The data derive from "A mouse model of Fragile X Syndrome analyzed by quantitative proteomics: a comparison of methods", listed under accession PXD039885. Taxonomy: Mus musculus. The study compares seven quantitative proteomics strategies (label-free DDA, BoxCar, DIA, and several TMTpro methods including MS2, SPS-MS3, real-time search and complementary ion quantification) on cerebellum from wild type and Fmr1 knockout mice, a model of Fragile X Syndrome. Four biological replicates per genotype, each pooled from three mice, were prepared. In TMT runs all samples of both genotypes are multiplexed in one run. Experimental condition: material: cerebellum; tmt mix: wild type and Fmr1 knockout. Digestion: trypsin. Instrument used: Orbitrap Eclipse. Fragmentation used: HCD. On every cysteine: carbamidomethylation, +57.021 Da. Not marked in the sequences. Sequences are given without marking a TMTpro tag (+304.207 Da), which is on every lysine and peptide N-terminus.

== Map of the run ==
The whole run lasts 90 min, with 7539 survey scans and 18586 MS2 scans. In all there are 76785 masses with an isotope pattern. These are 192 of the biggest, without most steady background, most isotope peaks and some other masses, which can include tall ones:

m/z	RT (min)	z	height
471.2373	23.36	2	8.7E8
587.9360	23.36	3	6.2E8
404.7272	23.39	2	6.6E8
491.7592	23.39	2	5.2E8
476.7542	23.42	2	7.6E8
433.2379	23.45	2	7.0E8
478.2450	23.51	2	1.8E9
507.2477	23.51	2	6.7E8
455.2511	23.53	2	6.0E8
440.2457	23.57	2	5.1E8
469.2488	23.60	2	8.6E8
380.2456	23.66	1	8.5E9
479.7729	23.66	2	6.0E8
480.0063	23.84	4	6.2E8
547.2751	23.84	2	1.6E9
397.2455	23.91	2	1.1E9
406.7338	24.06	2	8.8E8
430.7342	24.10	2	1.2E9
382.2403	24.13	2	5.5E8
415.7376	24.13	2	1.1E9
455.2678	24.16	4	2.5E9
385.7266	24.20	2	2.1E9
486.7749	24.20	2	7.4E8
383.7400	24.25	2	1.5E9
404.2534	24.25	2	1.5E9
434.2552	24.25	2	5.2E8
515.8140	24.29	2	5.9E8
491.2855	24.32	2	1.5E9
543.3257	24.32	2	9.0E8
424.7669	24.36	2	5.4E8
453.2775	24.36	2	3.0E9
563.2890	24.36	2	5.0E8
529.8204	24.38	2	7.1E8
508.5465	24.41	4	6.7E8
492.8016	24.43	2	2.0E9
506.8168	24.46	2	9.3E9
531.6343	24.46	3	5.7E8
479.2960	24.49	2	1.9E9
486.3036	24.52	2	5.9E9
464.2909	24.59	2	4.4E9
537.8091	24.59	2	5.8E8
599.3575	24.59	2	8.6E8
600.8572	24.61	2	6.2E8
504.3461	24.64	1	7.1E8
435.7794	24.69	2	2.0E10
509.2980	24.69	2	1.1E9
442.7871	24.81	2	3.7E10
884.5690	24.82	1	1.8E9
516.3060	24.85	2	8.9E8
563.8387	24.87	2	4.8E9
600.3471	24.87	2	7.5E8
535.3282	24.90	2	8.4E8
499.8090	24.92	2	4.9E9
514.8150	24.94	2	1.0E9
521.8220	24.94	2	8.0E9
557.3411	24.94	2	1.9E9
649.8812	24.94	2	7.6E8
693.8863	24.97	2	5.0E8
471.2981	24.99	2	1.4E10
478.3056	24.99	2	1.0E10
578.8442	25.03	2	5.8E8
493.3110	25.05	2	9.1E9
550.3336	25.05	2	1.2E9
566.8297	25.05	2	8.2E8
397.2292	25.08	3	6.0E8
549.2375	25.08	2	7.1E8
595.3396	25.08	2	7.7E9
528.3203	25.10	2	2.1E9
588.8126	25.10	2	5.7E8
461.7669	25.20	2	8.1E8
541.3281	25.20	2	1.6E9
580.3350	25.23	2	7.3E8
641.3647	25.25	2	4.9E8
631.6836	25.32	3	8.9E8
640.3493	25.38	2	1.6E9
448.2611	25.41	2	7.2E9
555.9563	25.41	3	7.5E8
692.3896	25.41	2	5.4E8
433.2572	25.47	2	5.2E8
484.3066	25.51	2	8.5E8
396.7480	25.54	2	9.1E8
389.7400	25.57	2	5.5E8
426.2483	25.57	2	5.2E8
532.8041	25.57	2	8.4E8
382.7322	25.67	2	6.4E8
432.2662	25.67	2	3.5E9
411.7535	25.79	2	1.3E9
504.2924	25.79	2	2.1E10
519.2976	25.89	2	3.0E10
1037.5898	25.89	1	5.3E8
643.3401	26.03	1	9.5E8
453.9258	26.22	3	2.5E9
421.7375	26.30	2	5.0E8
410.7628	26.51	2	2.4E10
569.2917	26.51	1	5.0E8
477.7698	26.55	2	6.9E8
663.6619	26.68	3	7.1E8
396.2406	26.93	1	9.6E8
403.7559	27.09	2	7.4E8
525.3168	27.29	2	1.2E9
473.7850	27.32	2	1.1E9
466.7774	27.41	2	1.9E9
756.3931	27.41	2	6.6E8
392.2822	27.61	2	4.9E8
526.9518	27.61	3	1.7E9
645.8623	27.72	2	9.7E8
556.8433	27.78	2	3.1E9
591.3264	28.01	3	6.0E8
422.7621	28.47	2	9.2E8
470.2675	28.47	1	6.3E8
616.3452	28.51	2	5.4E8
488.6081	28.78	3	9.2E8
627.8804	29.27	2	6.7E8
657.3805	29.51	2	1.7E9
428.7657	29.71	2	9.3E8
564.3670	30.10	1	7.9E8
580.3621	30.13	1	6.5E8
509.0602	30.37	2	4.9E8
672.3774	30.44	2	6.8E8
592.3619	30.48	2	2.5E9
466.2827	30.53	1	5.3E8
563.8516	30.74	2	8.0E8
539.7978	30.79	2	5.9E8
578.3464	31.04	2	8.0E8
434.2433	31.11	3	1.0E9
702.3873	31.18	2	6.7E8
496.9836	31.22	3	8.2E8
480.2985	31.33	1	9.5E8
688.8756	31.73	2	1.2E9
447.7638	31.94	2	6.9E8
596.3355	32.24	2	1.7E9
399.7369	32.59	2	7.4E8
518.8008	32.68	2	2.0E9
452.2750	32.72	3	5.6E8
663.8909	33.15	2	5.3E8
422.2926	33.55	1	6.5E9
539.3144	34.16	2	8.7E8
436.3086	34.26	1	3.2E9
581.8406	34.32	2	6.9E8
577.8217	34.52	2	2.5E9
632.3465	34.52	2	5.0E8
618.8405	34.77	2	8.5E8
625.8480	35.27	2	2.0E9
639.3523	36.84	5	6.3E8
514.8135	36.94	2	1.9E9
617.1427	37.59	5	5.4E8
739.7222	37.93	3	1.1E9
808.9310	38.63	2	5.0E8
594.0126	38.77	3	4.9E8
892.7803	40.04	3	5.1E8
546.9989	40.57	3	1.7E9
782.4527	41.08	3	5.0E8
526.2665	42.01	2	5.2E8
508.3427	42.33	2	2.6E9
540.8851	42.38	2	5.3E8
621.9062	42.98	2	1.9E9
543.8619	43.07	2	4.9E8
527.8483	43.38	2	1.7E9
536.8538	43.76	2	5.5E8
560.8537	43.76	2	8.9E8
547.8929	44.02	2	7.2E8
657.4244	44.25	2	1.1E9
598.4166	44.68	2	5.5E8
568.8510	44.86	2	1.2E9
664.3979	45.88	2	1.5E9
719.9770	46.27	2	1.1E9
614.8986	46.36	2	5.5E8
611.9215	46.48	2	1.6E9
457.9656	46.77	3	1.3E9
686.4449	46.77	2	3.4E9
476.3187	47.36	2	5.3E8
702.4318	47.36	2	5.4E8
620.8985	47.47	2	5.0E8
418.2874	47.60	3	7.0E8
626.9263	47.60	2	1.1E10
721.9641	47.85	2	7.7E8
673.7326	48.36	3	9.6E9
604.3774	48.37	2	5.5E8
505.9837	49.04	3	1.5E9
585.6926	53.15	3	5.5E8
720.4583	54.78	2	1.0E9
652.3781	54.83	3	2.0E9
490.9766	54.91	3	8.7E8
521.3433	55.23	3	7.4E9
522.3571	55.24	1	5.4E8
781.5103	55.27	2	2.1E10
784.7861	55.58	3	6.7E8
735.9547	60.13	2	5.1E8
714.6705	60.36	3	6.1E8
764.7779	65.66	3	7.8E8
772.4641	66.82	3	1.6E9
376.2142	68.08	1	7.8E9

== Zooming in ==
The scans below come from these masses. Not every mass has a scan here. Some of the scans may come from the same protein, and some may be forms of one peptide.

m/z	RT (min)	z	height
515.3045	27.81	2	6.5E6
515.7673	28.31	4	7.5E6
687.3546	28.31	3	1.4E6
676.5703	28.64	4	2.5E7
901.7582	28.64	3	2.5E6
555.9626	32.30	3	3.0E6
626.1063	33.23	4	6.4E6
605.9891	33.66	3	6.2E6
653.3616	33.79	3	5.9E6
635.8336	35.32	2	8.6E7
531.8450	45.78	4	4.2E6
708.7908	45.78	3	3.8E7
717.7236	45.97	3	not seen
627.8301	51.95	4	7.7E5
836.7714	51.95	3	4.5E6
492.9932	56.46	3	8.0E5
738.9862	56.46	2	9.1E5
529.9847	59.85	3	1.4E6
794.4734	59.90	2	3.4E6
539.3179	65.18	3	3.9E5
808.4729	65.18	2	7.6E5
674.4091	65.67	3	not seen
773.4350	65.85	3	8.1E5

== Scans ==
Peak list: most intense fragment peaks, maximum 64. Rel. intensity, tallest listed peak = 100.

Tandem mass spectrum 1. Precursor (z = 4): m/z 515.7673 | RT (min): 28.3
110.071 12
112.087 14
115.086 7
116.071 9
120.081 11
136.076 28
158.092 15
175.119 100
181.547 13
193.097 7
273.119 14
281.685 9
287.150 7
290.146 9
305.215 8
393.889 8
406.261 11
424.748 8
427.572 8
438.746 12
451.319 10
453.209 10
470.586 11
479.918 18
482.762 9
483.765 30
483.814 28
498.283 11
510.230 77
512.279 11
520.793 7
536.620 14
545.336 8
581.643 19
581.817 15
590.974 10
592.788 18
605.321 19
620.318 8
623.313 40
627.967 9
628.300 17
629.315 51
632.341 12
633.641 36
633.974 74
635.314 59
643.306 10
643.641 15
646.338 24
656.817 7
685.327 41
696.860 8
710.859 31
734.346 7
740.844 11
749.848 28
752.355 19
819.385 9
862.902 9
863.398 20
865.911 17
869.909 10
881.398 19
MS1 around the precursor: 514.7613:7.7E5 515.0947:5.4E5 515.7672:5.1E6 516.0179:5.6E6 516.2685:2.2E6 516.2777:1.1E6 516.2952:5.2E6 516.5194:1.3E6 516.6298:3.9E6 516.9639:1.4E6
Likeliest peptide: TREGQFREELGYDR (99%)
From: Membrane protein MLC1 (Mlc1, Q8VHK5)
Fragment annotation:
| m/z | ion |
|---|---|
| 175.119 | y1 |
| 510.230 | y4 |
| 629.315 | b13(3+) |
| 685.327 | y11(2+) |
| 623.313 | y5 |
| 710.859 | b9-NH3(2+) |
| 749.848 | y12(2+) |
| 136.076 | immonium Y |
| 646.338 | b8-NH3(2+) |
| 881.398 | y7 |
| 752.355 | y6 |
| 592.788 | y9(2+) |
| 479.918 | b9(3+) |
| 581.817 | b7-NH3(2+) |
| 158.092 | y1-NH3 |
| 536.620 | b11(3+) |
| 112.087 | immonium R-NH3 |
| 273.119 | y2-NH3 |
| 438.746 | b5(2+) |
| 740.844 | y12-H2O(2+) |
| 406.261 | b1 |
| 120.081 | immonium F |
| 512.279 | b6(2+) |
| 590.974 | b12(3+) |
| 453.209 | y3 |
| 290.146 | y2 |
| 281.685 | b2(2+) |
| 819.385 | y13-NH3(2+) |
| 545.336 | b2-NH3 |
| 393.889 | b7(3+) |
| 305.215 | tag ion |
| 656.817 | y10(2+) |
| 734.346 | y6-H2O |

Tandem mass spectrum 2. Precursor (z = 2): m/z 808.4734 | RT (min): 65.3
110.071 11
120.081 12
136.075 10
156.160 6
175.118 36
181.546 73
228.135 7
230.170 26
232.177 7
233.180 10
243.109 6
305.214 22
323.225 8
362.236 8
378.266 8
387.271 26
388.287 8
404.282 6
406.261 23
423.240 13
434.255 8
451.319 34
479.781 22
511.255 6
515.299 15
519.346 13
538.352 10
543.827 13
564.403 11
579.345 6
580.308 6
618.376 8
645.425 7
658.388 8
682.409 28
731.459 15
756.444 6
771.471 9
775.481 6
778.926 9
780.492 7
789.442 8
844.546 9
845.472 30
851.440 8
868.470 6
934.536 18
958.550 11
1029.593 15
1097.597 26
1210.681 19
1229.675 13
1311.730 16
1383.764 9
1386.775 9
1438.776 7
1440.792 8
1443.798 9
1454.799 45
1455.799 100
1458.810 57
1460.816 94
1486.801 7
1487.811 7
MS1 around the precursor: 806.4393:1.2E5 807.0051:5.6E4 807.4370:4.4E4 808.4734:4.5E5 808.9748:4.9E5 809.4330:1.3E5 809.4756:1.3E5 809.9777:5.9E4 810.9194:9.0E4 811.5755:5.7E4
Likeliest peptide: TIYYLAAELVR (99%)
From: Brefeldin A-inhibited guanine nucleotide-exchange protein 3 (Arfgef3, Q3UGY8)
Fragment annotation:
| m/z | ion |
|---|---|
| 175.118 | y1 |
| 845.472 | b4 |
| 682.409 | b3 |
| 1097.597 | y9 |
| 387.271 | y3 |
| 406.261 | b1 |
| 305.214 | tag ion |
| 1210.681 | y10 |
| 934.536 | y8 |
| 1029.593 | b6 |
| 1229.675 | b8 |
| 519.346 | b2 |
| 958.550 | b5 |
| 136.075 | immonium Y |
| 771.471 | y7 |
| 378.266 | a1 |
| 658.388 | y6 |
| 511.255 | int. YYLA |

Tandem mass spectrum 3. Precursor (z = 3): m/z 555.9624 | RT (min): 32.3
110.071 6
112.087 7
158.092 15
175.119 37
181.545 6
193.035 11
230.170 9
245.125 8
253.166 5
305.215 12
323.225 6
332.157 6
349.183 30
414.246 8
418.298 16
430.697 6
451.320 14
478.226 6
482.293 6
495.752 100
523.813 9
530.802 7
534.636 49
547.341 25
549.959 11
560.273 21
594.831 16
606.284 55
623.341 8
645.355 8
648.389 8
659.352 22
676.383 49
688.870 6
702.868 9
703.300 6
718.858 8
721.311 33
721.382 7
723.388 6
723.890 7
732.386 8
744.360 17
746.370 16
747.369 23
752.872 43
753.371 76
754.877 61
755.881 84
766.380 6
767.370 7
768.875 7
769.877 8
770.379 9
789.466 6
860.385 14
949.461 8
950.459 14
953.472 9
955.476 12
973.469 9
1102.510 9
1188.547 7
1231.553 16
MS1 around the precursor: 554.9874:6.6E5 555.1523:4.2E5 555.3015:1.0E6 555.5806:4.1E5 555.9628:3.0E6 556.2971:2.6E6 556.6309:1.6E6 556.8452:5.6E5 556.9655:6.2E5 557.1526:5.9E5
Likeliest peptide: LEELRDGAESSR (99%)
From: Brefeldin A-inhibited guanine nucleotide-exchange protein 3 (Arfgef3, Q3UGY8)
Fragment annotation:
| m/z | ion |
|---|---|
| 495.752 | y9(2+) |
| 606.284 | y6 |
| 676.383 | b3 |
| 175.119 | y1 |
| 721.311 | y7 |
| 349.183 | y3 |
| 547.341 | b2 |
| 659.352 | b9(2+) |
| 560.273 | y10(2+) |
| 1231.553 | y11-NH3 |
| 594.831 | b8(2+) |
| 418.298 | b1 |
| 158.092 | y1-NH3 |
| 860.385 | y8-NH3 |
| 305.215 | tag ion |
| 549.959 | parent-H2O(3+) |
| 702.868 | b10(2+) |
| 973.469 | y9-NH3 |
| 1102.510 | y10-NH3 |
| 648.389 | a3 |
| 245.125 | y2-NH3 |
| 530.802 | b6(2+) |
| 112.087 | immonium R-NH3 |
| 430.697 | y8-NH3(2+) |
| 478.226 | y4 |
| 703.300 | y7-H2O |
| 332.157 | y3-NH3 |
| 789.466 | b4 |

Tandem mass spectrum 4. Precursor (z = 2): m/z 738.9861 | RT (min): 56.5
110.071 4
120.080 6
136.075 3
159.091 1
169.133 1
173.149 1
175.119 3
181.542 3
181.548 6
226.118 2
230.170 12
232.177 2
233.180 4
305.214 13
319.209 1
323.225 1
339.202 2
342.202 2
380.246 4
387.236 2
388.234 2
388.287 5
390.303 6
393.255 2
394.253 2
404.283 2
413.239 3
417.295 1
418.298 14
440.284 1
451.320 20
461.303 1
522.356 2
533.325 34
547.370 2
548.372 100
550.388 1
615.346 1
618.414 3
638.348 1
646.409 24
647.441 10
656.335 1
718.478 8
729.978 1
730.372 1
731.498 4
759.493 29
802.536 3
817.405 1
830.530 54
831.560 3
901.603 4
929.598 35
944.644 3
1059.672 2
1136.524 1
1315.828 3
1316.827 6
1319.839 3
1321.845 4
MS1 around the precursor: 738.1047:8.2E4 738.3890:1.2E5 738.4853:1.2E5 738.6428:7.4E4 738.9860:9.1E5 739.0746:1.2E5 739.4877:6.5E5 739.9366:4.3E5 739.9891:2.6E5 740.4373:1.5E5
Likeliest peptide: LDLLAVPK (99%)
From: Thyrotropin-releasing hormone-degrading ectoenzyme (Trhde, Q8K093)
Fragment annotation:
| m/z | ion |
|---|---|
| 548.372 | y2 |
| 830.530 | b5 |
| 929.598 | b6 |
| 533.325 | b2 |
| 759.493 | b4 |
| 646.409 | b3 |
| 451.320 | y1 |
| 418.298 | b1 |
| 305.214 | tag ion |
| 647.441 | y3 |
| 718.478 | y4 |
| 390.303 | a1 |
| 901.603 | a6 |
| 731.498 | a4 |
| 944.644 | y6 |
| 618.414 | a3 |
| 413.239 | int. DLLA |
| 802.536 | a5 |
| 831.560 | y5 |
| 1059.672 | y7 |
| 342.202 | int. DLL |
| 729.978 | parent-H2O(2+) |

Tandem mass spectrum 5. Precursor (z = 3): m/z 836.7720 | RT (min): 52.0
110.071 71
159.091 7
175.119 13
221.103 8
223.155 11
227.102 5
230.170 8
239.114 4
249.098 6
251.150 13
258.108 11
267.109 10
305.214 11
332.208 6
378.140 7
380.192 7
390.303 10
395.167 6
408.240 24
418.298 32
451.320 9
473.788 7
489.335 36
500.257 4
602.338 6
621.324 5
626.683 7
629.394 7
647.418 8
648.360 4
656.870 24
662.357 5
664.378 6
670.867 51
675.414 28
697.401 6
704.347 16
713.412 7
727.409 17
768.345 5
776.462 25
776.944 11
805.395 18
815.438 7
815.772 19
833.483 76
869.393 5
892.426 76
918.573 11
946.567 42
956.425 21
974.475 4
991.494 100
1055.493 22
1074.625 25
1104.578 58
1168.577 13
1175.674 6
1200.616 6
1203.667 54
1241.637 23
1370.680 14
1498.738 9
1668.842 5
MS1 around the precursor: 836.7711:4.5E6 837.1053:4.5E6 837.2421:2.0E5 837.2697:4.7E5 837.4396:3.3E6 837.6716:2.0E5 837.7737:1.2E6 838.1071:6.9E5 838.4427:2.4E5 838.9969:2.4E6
Likeliest peptide: LAWTGIQEHLVSTGFNQM(+15.99)R (99%)
From: Coronin-7 (Coro7, Q9D2V7)
Fragment annotation:
| m/z | ion |
|---|---|
| 991.494 | y9-CH4SO |
| 833.483 | b5 |
| 892.426 | y8-CH4SO |
| 110.071 | immonium H |
| 1104.578 | y10-CH4SO |
| 1203.667 | b8 |
| 670.867 | b9(2+) |
| 946.567 | b6 |
| 489.335 | b2 |
| 418.298 | b1 |
| 675.414 | b3 |
| 1074.625 | b7 |
| 776.462 | b4 |
| 1241.637 | y11-CH4SO |
| 1055.493 | y9 |
| 956.425 | y8 |
| 815.772 | parent-CH4SO(3+) 13C |
| 805.395 | y7-CH4SO |
| 727.409 | b10(2+) |
| 704.347 | y6-CH4SO |
| 1370.680 | y12-CH4SO |
| 251.150 | int. HL |
| 1168.577 | y10 |
| 175.119 | y1 |
| 223.155 | int. HL-CO |
| 776.944 | b11(2+) |
| 305.214 | tag ion |
| 918.573 | a6 |
| 258.108 | int. QE |
| 267.109 | int. EH |
| 390.303 | a1 |
| 1498.738 | y13-CH4SO |
| 647.418 | a3 |
| 159.091 | immonium W |
| 380.192 | int. EHL |
| 815.438 | parent-CH4SO(3+) |
| 249.098 | int. EH-H2O |
| 395.167 | int. QEH |
| 1175.674 | a8 |
| 869.393 | y7 |
| 1668.842 | y15-CH4SO |
| 662.357 | b9-NH3(2+) |
| 768.345 | y6 |
| 500.257 | y4-CH4SO |
| 239.114 | int. EH-CO |

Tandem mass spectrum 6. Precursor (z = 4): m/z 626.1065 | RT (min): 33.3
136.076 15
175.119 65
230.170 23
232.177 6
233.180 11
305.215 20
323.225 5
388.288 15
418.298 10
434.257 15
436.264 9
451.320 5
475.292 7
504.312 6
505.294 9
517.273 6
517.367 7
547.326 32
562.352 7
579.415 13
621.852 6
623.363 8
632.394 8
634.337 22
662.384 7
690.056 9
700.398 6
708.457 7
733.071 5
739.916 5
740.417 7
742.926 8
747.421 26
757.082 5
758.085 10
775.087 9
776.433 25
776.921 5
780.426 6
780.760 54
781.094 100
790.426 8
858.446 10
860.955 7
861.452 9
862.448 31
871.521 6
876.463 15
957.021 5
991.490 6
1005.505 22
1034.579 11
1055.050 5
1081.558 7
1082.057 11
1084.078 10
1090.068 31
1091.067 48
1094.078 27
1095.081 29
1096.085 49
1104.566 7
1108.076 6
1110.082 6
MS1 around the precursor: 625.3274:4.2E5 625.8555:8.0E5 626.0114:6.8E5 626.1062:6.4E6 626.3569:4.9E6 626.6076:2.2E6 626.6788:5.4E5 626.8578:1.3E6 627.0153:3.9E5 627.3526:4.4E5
Likeliest peptide: EAELDEKEKNLDR (99%)
From: Isoform 7 of Ankyrin-2 (Ank2, Q8C8R3-7)
Fragment annotation:
| m/z | ion |
|---|---|
| 175.119 | y1 |
| 547.326 | y8(3+) |
| 862.448 | b5 |
| 747.421 | b4 |
| 776.433 | b12(3+) |
| 634.337 | b3 |
| 305.215 | tag ion |
| 434.257 | b1 |
| 1034.579 | y12(2+) |
| 505.294 | b2 |
| 690.056 | y12(3+) |
| 623.363 | y10(3+) |
| 475.292 | y5(2+) |
| 662.384 | b9(3+) |
| 517.273 | y4 |
| 621.852 | parent-NH3(4+) |
| 991.490 | b6 |
| 504.312 | y7(3+) |
| 700.398 | b10(3+) |
| 776.921 | b8(2+) |

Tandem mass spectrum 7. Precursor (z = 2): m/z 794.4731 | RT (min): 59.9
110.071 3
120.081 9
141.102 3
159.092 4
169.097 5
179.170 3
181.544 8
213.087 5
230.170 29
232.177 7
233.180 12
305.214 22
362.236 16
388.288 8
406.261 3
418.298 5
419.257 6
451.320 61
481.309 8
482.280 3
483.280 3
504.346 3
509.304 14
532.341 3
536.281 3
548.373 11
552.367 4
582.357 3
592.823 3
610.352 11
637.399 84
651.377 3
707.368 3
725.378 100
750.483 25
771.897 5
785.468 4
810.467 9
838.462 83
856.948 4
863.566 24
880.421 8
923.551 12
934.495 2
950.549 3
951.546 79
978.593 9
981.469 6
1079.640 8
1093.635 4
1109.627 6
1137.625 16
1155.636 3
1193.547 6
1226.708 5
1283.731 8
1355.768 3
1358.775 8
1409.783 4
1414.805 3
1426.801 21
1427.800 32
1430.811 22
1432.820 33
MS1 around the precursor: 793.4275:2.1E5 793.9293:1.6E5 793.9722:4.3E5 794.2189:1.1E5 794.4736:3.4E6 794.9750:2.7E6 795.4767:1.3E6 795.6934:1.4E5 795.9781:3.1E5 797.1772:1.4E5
Likeliest peptide: GFTDLIWK (99%)
From: Brefeldin A-inhibited guanine nucleotide-exchange protein 3 (Arfgef3, Q3UGY8)
Fragment annotation:
| m/z | ion |
|---|---|
| 725.378 | b4 |
| 637.399 | y2 |
| 838.462 | b5 |
| 951.546 | b6 |
| 451.320 | y1 |
| 750.483 | y3 |
| 863.566 | y4 |
| 305.214 | tag ion |
| 1137.625 | b7 |
| 362.236 | b1 |
| 509.304 | b2 |
| 923.551 | a6 |
| 610.352 | b3 |
| 810.467 | a5 |
| 120.081 | immonium F |
| 978.593 | y5 |
| 481.309 | a2 |
| 1079.640 | y6 |
| 1109.627 | a7 |
| 1226.708 | y7 |
| 159.092 | immonium W |
| 785.468 | parent-H2O(2+) |
| 707.368 | b4-H2O |
| 582.357 | a3 |

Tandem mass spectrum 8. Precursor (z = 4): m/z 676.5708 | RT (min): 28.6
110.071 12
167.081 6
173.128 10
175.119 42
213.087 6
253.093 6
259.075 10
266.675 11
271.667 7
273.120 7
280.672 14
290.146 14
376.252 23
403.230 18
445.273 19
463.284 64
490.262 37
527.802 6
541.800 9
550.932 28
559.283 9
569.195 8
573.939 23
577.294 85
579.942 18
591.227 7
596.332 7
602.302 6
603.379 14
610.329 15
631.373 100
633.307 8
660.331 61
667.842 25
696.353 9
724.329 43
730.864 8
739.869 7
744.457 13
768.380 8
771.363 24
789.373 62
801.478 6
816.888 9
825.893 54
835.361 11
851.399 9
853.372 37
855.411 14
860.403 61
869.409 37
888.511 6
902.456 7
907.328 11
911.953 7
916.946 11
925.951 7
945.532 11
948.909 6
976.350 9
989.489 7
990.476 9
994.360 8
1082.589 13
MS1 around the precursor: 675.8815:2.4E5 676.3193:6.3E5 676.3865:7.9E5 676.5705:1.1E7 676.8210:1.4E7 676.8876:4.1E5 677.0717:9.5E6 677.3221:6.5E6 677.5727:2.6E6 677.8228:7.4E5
Likeliest peptide: ASPALGSGHHDGSGDSLEM(+15.99)SSLDR (99%)
From: Mitochondrial import receptor subunit TOM70 (Tomm70, Q9CZW5)
Fragment annotation:
| m/z | ion |
|---|---|
| 631.373 | b4 |
| 577.294 | y5 |
| 463.284 | b2 |
| 789.373 | y7-CH4SO |
| 860.403 | b16-H2O(2+) |
| 660.331 | y6-CH4SO |
| 825.893 | b15(2+) |
| 724.329 | y6 |
| 175.119 | y1 |
| 490.262 | y4 |
| 869.409 | b16(2+) |
| 853.372 | y7 |
| 550.932 | b15(3+) |
| 667.842 | b11(2+) |
| 376.252 | b1 |
| 445.273 | b2-H2O |
| 403.230 | y3 |
| 579.942 | b16(3+) |
| 610.329 | b10(2+) |
| 290.146 | y2 |
| 603.379 | a4 |
| 744.457 | b5 |
| 1082.589 | b9 |
| 110.071 | immonium H |
| 835.361 | y7-H2O |
| 916.946 | b17-H2O(2+) |
| 945.532 | b8 |
| 696.353 | b12(2+) |
| 541.800 | b9(2+) |
| 559.283 | y5-H2O |
| 816.888 | b15-H2O(2+) |
| 990.476 | b18(2+) |
| 768.380 | b14(2+) |
| 730.864 | b13-H2O(2+) |
| 739.869 | b13(2+) |
| 273.120 | y2-NH3 |
| 925.951 | b17(2+) |
| 902.456 | y8-CH4SO |
| 989.489 | y9-CH4SO |
| 801.478 | b6 |
| 253.093 | int. HD |
| 888.511 | b7 |

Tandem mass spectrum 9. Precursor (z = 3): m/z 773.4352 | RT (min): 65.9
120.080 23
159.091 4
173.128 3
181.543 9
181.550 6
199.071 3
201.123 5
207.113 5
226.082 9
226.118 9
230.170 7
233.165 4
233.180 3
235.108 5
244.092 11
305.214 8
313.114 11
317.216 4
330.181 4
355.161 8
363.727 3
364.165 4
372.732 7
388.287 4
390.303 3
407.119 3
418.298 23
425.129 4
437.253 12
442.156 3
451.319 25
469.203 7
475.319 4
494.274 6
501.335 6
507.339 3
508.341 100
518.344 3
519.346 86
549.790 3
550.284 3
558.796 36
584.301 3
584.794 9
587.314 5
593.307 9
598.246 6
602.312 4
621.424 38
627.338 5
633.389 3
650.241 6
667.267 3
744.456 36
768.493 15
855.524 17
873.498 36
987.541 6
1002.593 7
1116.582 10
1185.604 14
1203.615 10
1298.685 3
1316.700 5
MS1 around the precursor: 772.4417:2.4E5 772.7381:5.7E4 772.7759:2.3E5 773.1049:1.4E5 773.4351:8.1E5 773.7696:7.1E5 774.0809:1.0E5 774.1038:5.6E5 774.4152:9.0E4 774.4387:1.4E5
Likeliest peptide: LTPQENESLFSFLGK (99%)
From: Actin nucleation-promoting factor WASL (Wasl, Q91YD9)
Fragment annotation:
| m/z | ion |
|---|---|
| 508.341 | y2 |
| 519.346 | b2 |
| 621.424 | y3 |
| 744.456 | b4 |
| 873.498 | b5 |
| 451.319 | y1 |
| 120.080 | immonium F |
| 418.298 | b1 |
| 855.524 | y5 |
| 768.493 | y4 |
| 1185.604 | b8-H2O |
| 244.092 | int. EN |
| 1203.615 | b8 |
| 1116.582 | b7 |
| 226.118 | int. PQ |
| 226.082 | int. EN-H2O |
| 355.161 | int. PQE |
| 305.214 | tag ion |
| 1002.593 | y6 |
| 469.203 | int. PQEN |
| 501.335 | b2-H2O |
| 987.541 | b6 |
| 598.246 | int. PQENE |
| 235.108 | int. FS |
| 201.123 | int. SL |
| 1316.700 | b9 |
| 207.113 | int. FS-CO |
| 173.128 | int. SL-CO |
| 390.303 | a1 |
| 1298.685 | b9-H2O |

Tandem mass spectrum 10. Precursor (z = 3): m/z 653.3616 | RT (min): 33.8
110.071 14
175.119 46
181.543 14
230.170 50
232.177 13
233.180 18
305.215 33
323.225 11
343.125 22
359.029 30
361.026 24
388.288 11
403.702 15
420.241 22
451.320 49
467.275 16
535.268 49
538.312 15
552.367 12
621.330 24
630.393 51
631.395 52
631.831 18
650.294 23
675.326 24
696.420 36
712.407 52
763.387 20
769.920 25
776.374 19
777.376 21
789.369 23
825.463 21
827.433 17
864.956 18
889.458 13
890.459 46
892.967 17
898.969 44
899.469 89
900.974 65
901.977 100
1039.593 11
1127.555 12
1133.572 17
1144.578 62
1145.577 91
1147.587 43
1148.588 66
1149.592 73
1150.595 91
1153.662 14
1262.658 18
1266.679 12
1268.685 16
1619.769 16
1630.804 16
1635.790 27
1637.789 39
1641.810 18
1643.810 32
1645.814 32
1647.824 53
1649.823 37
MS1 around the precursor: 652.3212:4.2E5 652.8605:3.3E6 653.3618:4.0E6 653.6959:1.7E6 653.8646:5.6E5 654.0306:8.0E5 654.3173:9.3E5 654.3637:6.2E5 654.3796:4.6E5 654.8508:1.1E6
Likeliest peptide: DDDRITLEGSTK (99%)
From: Sodium channel regulatory subunit beta-4 (Scn4b, Q7M729)
Fragment annotation:
| m/z | ion |
|---|---|
| 712.407 | y10(2+) |
| 535.268 | b2 |
| 451.320 | y1 |
| 696.420 | y4 |
| 305.215 | tag ion |
| 769.920 | y11(2+) |
| 789.369 | b4-NH3 |
| 650.294 | b3 |
| 420.241 | b1 |
| 825.463 | y5 |
| 631.831 | b8(2+) |
| 1262.658 | b8 |
| 403.702 | b4(2+) |
| 552.367 | y2 |
| 1039.593 | y7 |

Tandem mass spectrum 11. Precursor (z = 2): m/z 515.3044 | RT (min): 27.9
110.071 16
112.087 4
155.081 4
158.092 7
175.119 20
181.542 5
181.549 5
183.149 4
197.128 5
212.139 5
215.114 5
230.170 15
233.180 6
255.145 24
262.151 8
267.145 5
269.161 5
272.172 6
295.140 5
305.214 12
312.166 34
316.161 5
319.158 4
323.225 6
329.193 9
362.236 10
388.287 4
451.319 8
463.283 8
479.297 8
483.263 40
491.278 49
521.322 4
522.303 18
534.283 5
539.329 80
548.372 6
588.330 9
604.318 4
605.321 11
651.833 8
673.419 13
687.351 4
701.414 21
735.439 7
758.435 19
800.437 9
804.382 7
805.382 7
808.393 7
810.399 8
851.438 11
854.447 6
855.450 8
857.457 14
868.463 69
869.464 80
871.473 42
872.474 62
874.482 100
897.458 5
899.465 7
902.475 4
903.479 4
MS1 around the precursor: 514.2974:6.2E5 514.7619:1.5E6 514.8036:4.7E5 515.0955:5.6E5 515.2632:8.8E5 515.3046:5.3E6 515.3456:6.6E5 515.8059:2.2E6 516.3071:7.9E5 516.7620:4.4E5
Likeliest peptide: GEPLGPR (99%)
From: Brefeldin A-inhibited guanine nucleotide-exchange protein 3 (Arfgef3, Q3UGY8)
Fragment annotation:
| m/z | ion |
|---|---|
| 539.329 | y5 |
| 491.278 | b2 |
| 312.166 | y3-NH3 |
| 255.145 | y2-NH3 |
| 701.414 | b4 |
| 175.119 | y1 |
| 758.435 | b5 |
| 522.303 | y5-NH3 |
| 673.419 | a4 |
| 305.214 | tag ion |
| 362.236 | b1 |
| 588.330 | b3 |
| 329.193 | y3 |
| 463.283 | a2 |
| 158.092 | y1-NH3 |
| 272.172 | y2 |
| 112.087 | immonium R-NH3 |

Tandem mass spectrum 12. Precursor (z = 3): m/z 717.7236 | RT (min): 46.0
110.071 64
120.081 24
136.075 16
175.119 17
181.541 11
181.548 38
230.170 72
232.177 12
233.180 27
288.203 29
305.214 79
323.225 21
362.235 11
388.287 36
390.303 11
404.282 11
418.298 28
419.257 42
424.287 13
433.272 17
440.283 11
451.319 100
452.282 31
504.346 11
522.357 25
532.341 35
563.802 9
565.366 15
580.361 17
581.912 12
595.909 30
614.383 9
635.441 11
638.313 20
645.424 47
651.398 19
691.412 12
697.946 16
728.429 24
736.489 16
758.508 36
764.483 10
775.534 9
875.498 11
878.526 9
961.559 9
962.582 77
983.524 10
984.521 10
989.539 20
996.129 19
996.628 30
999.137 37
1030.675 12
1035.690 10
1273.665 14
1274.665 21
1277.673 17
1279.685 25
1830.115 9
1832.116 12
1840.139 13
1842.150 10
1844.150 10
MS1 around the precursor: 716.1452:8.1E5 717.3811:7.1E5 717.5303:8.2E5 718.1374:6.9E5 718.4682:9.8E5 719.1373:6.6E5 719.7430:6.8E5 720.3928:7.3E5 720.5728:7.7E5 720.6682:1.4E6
Likeliest peptide: FIYFNHM(+15.99)NLAEK (99%)
From: Vacuolar fusion protein CCZ1 homolog (Ccz1, Q8C1Y8)
Fragment annotation:
| m/z | ion |
|---|---|
| 451.319 | y1 |
| 305.214 | tag ion |
| 110.071 | immonium H |
| 452.282 | b1 |
| 120.081 | immonium F |
| 728.429 | b3 |
| 989.539 | b5 |
| 651.398 | y3 |
| 580.361 | y2 |
| 136.075 | immonium Y |
| 565.366 | b2 |
| 424.287 | a1 |
| 875.498 | b4 |
| 764.483 | y4 |
| 878.526 | y5 |
| 961.559 | y6-CH4SO |
| 563.802 | b6(2+) |

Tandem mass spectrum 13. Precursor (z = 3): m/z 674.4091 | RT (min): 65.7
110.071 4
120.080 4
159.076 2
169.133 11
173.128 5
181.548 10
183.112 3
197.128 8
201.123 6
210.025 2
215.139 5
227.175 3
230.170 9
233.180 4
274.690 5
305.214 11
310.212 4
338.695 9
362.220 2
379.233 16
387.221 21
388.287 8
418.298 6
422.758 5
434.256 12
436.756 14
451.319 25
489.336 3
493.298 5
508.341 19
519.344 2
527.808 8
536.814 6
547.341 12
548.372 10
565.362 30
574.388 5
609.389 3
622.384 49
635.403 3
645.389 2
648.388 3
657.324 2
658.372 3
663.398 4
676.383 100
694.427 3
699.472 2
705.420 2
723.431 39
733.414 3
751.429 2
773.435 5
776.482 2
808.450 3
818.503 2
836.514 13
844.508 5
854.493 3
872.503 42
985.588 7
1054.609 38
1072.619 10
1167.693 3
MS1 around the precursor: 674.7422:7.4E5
Likeliest peptide: EIEPVLSILTGGGK (99%)
From: Nitric oxide synthase 1 (Nos1, Q9Z0J4)
Fragment annotation:
| m/z | ion |
|---|---|
| 676.383 | b3 |
| 622.384 | y4 |
| 872.503 | b5 |
| 723.431 | y5 |
| 1054.609 | b7-H2O |
| 565.362 | y3 |
| 451.319 | y1 |
| 508.341 | y2 |
| 836.514 | y6 |
| 547.341 | b2 |
| 434.256 | b1 |
| 305.214 | tag ion |
| 169.133 | int. PV-CO |
| 1072.619 | b7 |
| 197.128 | int. PV |
| 985.588 | b6 |
| 201.123 | int. LS |
| 215.139 | int. LT |
| 773.435 | b4 |
| 844.508 | a5 |
| 173.128 | int. LS-CO |
| 310.212 | int. PVL |
| 183.112 | int. LS-H2O |
| 1167.693 | b8-H2O |
| 854.493 | b5-H2O |
| 658.372 | b3-H2O |
| 227.175 | int. IL |
| 648.388 | a3 |
| 159.076 | int. TG |
| 362.220 | y5(2+) |
| 705.420 | y5-H2O |
| 818.503 | y6-H2O |
| 519.344 | a2 |

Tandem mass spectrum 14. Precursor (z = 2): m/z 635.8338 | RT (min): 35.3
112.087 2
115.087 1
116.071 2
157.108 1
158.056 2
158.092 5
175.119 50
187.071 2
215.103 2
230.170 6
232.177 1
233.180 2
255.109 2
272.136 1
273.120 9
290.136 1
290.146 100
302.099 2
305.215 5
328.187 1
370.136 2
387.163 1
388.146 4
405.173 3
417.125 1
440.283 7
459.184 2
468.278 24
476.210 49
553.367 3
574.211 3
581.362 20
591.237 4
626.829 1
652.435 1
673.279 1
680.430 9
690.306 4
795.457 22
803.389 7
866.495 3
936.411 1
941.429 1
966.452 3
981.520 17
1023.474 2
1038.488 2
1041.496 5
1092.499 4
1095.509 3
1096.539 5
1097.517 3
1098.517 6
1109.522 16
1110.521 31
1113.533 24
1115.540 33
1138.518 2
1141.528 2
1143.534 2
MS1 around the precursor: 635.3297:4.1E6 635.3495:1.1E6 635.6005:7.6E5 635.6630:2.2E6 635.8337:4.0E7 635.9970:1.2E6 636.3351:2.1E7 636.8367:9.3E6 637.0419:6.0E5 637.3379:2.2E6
Likeliest peptide: YIVDADDR (99%)
From: Basigin (Bsg, P18572)
Fragment annotation:
| m/z | ion |
|---|---|
| 290.146 | y2 |
| 175.119 | y1 |
| 476.210 | y4 |
| 468.278 | b1 |
| 795.457 | b4 |
| 581.362 | b2 |
| 981.520 | b6 |
| 273.120 | y2-NH3 |
| 680.430 | b3 |
| 440.283 | a1 |
| 803.389 | y7 |
| 158.092 | y1-NH3 |
| 305.215 | tag ion |
| 1096.539 | b7 |
| 591.237 | y5 |
| 690.306 | y6 |
| 388.146 | y3-NH3 |
| 405.173 | y3 |
| 866.495 | b5 |
| 574.211 | y5-NH3 |
| 553.367 | a2 |
| 112.087 | immonium R-NH3 |
| 459.184 | y4-NH3 |
| 302.099 | int. DAD |
| 187.071 | int. DA |
| 215.103 | int. VD |
| 328.187 | int. IVD |
| 272.136 | y2-H2O |
| 417.125 | int. DADD |
| 626.829 | parent-H2O(2+) |
| 673.279 | y6-NH3 |
| 387.163 | y3-H2O |
| 652.435 | a3 |
| 157.108 | y1-H2O |

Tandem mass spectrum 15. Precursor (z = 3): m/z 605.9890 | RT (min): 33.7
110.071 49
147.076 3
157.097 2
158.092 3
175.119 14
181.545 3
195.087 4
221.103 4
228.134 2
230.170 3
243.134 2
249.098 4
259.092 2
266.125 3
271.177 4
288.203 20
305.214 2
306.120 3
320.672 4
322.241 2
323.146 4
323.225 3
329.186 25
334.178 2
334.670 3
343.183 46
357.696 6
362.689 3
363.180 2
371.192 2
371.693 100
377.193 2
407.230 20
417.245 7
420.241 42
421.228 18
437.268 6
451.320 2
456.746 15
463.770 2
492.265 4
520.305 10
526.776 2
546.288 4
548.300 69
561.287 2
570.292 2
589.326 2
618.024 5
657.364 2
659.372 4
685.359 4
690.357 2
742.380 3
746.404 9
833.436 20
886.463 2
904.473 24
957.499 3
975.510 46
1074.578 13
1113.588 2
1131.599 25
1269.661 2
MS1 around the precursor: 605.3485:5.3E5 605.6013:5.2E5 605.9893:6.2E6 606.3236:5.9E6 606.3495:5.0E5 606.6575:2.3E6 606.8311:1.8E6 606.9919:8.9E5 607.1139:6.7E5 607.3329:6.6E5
Likeliest peptide: DQHGVAASSLEELR (99%)
From: DNA fragmentation factor subunit alpha (Dffa, O54786)
Fragment annotation:
| m/z | ion |
|---|---|
| 371.693 | b4(2+) |
| 548.300 | b2 |
| 110.071 | immonium H |
| 343.183 | b3(2+) |
| 975.510 | y9 |
| 420.241 | b1 |
| 1131.599 | y11 |
| 904.473 | y8 |
| 833.436 | y7 |
| 288.203 | y2 |
| 421.228 | b5(2+) |
| 456.746 | b6(2+) |
| 175.119 | y1 |
| 1074.578 | y10 |
| 520.305 | a2 |
| 746.404 | y6 |
| 417.245 | y3 |
| 195.087 | int. HG |
| 323.146 | int. QHG |
| 271.177 | y2-NH3 |
| 659.372 | y5 |
| 685.359 | b3 |
| 492.265 | b7(2+) |
| 546.288 | y4 |
| 158.092 | y1-NH3 |
| 362.689 | b4-H2O(2+) |
| 266.125 | int. QH |
| 742.380 | b4 |
| 334.670 | b3-NH3(2+) |
| 957.499 | y9-H2O |
| 363.180 | b4-NH3(2+) |
| 334.178 | b3-H2O(2+) |
| 657.364 | a3 |
| 259.092 | int. EE |
| 305.214 | tag ion |
| 228.134 | int. GVA |
| 243.134 | int. LE |
| 1113.588 | y11-H2O |
| 570.292 | b9-H2O(2+) |
| 157.097 | int. GV |
| 886.463 | y8-H2O |
| 526.776 | b8-H2O(2+) |

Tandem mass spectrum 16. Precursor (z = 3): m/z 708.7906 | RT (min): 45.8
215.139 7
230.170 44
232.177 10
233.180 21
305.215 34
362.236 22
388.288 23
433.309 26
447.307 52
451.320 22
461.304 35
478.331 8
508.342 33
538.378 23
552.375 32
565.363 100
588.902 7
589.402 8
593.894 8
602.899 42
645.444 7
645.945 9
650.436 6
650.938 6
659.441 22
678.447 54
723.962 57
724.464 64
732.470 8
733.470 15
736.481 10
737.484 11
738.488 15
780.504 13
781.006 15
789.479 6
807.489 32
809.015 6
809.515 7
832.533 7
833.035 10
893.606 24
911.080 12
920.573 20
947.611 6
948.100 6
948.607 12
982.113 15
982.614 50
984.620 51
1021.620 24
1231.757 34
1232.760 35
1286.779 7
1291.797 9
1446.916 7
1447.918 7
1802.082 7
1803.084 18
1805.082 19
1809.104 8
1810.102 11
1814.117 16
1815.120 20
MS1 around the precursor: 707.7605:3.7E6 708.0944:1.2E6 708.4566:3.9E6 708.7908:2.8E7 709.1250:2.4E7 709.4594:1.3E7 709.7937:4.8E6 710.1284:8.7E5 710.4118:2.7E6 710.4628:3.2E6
Likeliest peptide: GVKPITLELGGK (99%)
From: 4-trimethylaminobutyraldehyde dehydrogenase (Aldh9a1, Q9JLJ2)
Fragment annotation:
| m/z | ion |
|---|---|
| 565.363 | y3 |
| 724.464 | b8(2+) 13C |
| 723.962 | b8(2+) |
| 678.447 | y4 |
| 447.307 | b3(2+) |
| 602.899 | b6(2+) |
| 1232.760 | y9 13C |
| 461.304 | b2 |
| 305.215 | tag ion |
| 1231.757 | y9 |
| 508.342 | y2 |
| 807.489 | y5 |
| 552.375 | b5(2+) |
| 433.309 | a2 |
| 893.606 | b3 |
| 1021.620 | y7 |
| 659.441 | b7(2+) |
| 362.236 | b1 |
| 451.320 | y1 |
| 920.573 | y6 |
| 781.006 | b9(2+) 13C |
| 780.504 | b9(2+) |
| 833.035 | y10(2+) 13C |
| 593.894 | b6-H2O(2+) |
| 809.515 | b10(2+) 13C |
| 832.533 | y10(2+) |
| 215.139 | int. IT |
| 1447.918 | b8 13C |
| 1446.916 | b8 |
| 809.015 | b10(2+) |
| 650.938 | b7-H2O(2+) 13C |
| 650.436 | b7-H2O(2+) |
| 789.479 | y5-H2O |

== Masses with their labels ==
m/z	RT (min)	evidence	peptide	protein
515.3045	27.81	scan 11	GEPLGPR	Arfgef3
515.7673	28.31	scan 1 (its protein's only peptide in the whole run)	TREGQFREELGYDR	Mlc1 (rests on one peptide)
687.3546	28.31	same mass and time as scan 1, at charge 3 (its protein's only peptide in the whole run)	TREGQFREELGYDR	Mlc1 (rests on one peptide)
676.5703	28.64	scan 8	ASPALGSGHHDGSGDSLEM(+15.99)SSLDR	Tomm70
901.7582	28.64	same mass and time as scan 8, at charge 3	ASPALGSGHHDGSGDSLEM(+15.99)SSLDR	Tomm70
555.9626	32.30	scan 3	LEELRDGAESSR	Arfgef3
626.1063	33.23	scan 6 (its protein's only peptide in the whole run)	EAELDEKEKNLDR	Ank2 (rests on one peptide)
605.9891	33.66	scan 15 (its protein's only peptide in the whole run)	DQHGVAASSLEELR	Dffa (rests on one peptide)
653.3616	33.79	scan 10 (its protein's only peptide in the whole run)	DDDRITLEGSTK	Scn4b (rests on one peptide)
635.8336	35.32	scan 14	YIVDADDR	Bsg
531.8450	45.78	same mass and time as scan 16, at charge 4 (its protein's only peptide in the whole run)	GVKPITLELGGK	Aldh9a1 (rests on one peptide)
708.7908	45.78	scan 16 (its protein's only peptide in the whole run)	GVKPITLELGGK	Aldh9a1 (rests on one peptide)
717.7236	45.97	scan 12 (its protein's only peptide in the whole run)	FIYFNHM(+15.99)NLAEK	Ccz1 (rests on one peptide)
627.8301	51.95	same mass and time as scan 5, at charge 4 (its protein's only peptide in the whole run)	LAWTGIQEHLVSTGFNQM(+15.99)R	Coro7 (rests on one peptide)
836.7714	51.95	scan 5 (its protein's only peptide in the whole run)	LAWTGIQEHLVSTGFNQM(+15.99)R	Coro7 (rests on one peptide)
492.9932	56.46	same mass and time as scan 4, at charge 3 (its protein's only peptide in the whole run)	LDLLAVPK	Trhde (rests on one peptide)
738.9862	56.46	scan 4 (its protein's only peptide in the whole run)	LDLLAVPK	Trhde (rests on one peptide)
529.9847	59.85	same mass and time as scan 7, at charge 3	GFTDLIWK	Arfgef3
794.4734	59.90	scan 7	GFTDLIWK	Arfgef3
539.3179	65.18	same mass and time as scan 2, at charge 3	TIYYLAAELVR	Arfgef3
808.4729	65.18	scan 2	TIYYLAAELVR	Arfgef3
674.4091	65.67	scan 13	EIEPVLSILTGGGK	Nos1
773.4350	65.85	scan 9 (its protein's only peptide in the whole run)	LTPQENESLFSFLGK	Wasl (rests on one peptide)

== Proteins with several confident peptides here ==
- Scans 2, 3, 7 and 11: 4 peptides of Brefeldin A-inhibited guanine nucleotide-exchange protein 3 (Arfgef3, Q3UGY8). These scans cover residues 251-258, 321-331, 458-469 and 2044-2050 of its 2170 residues.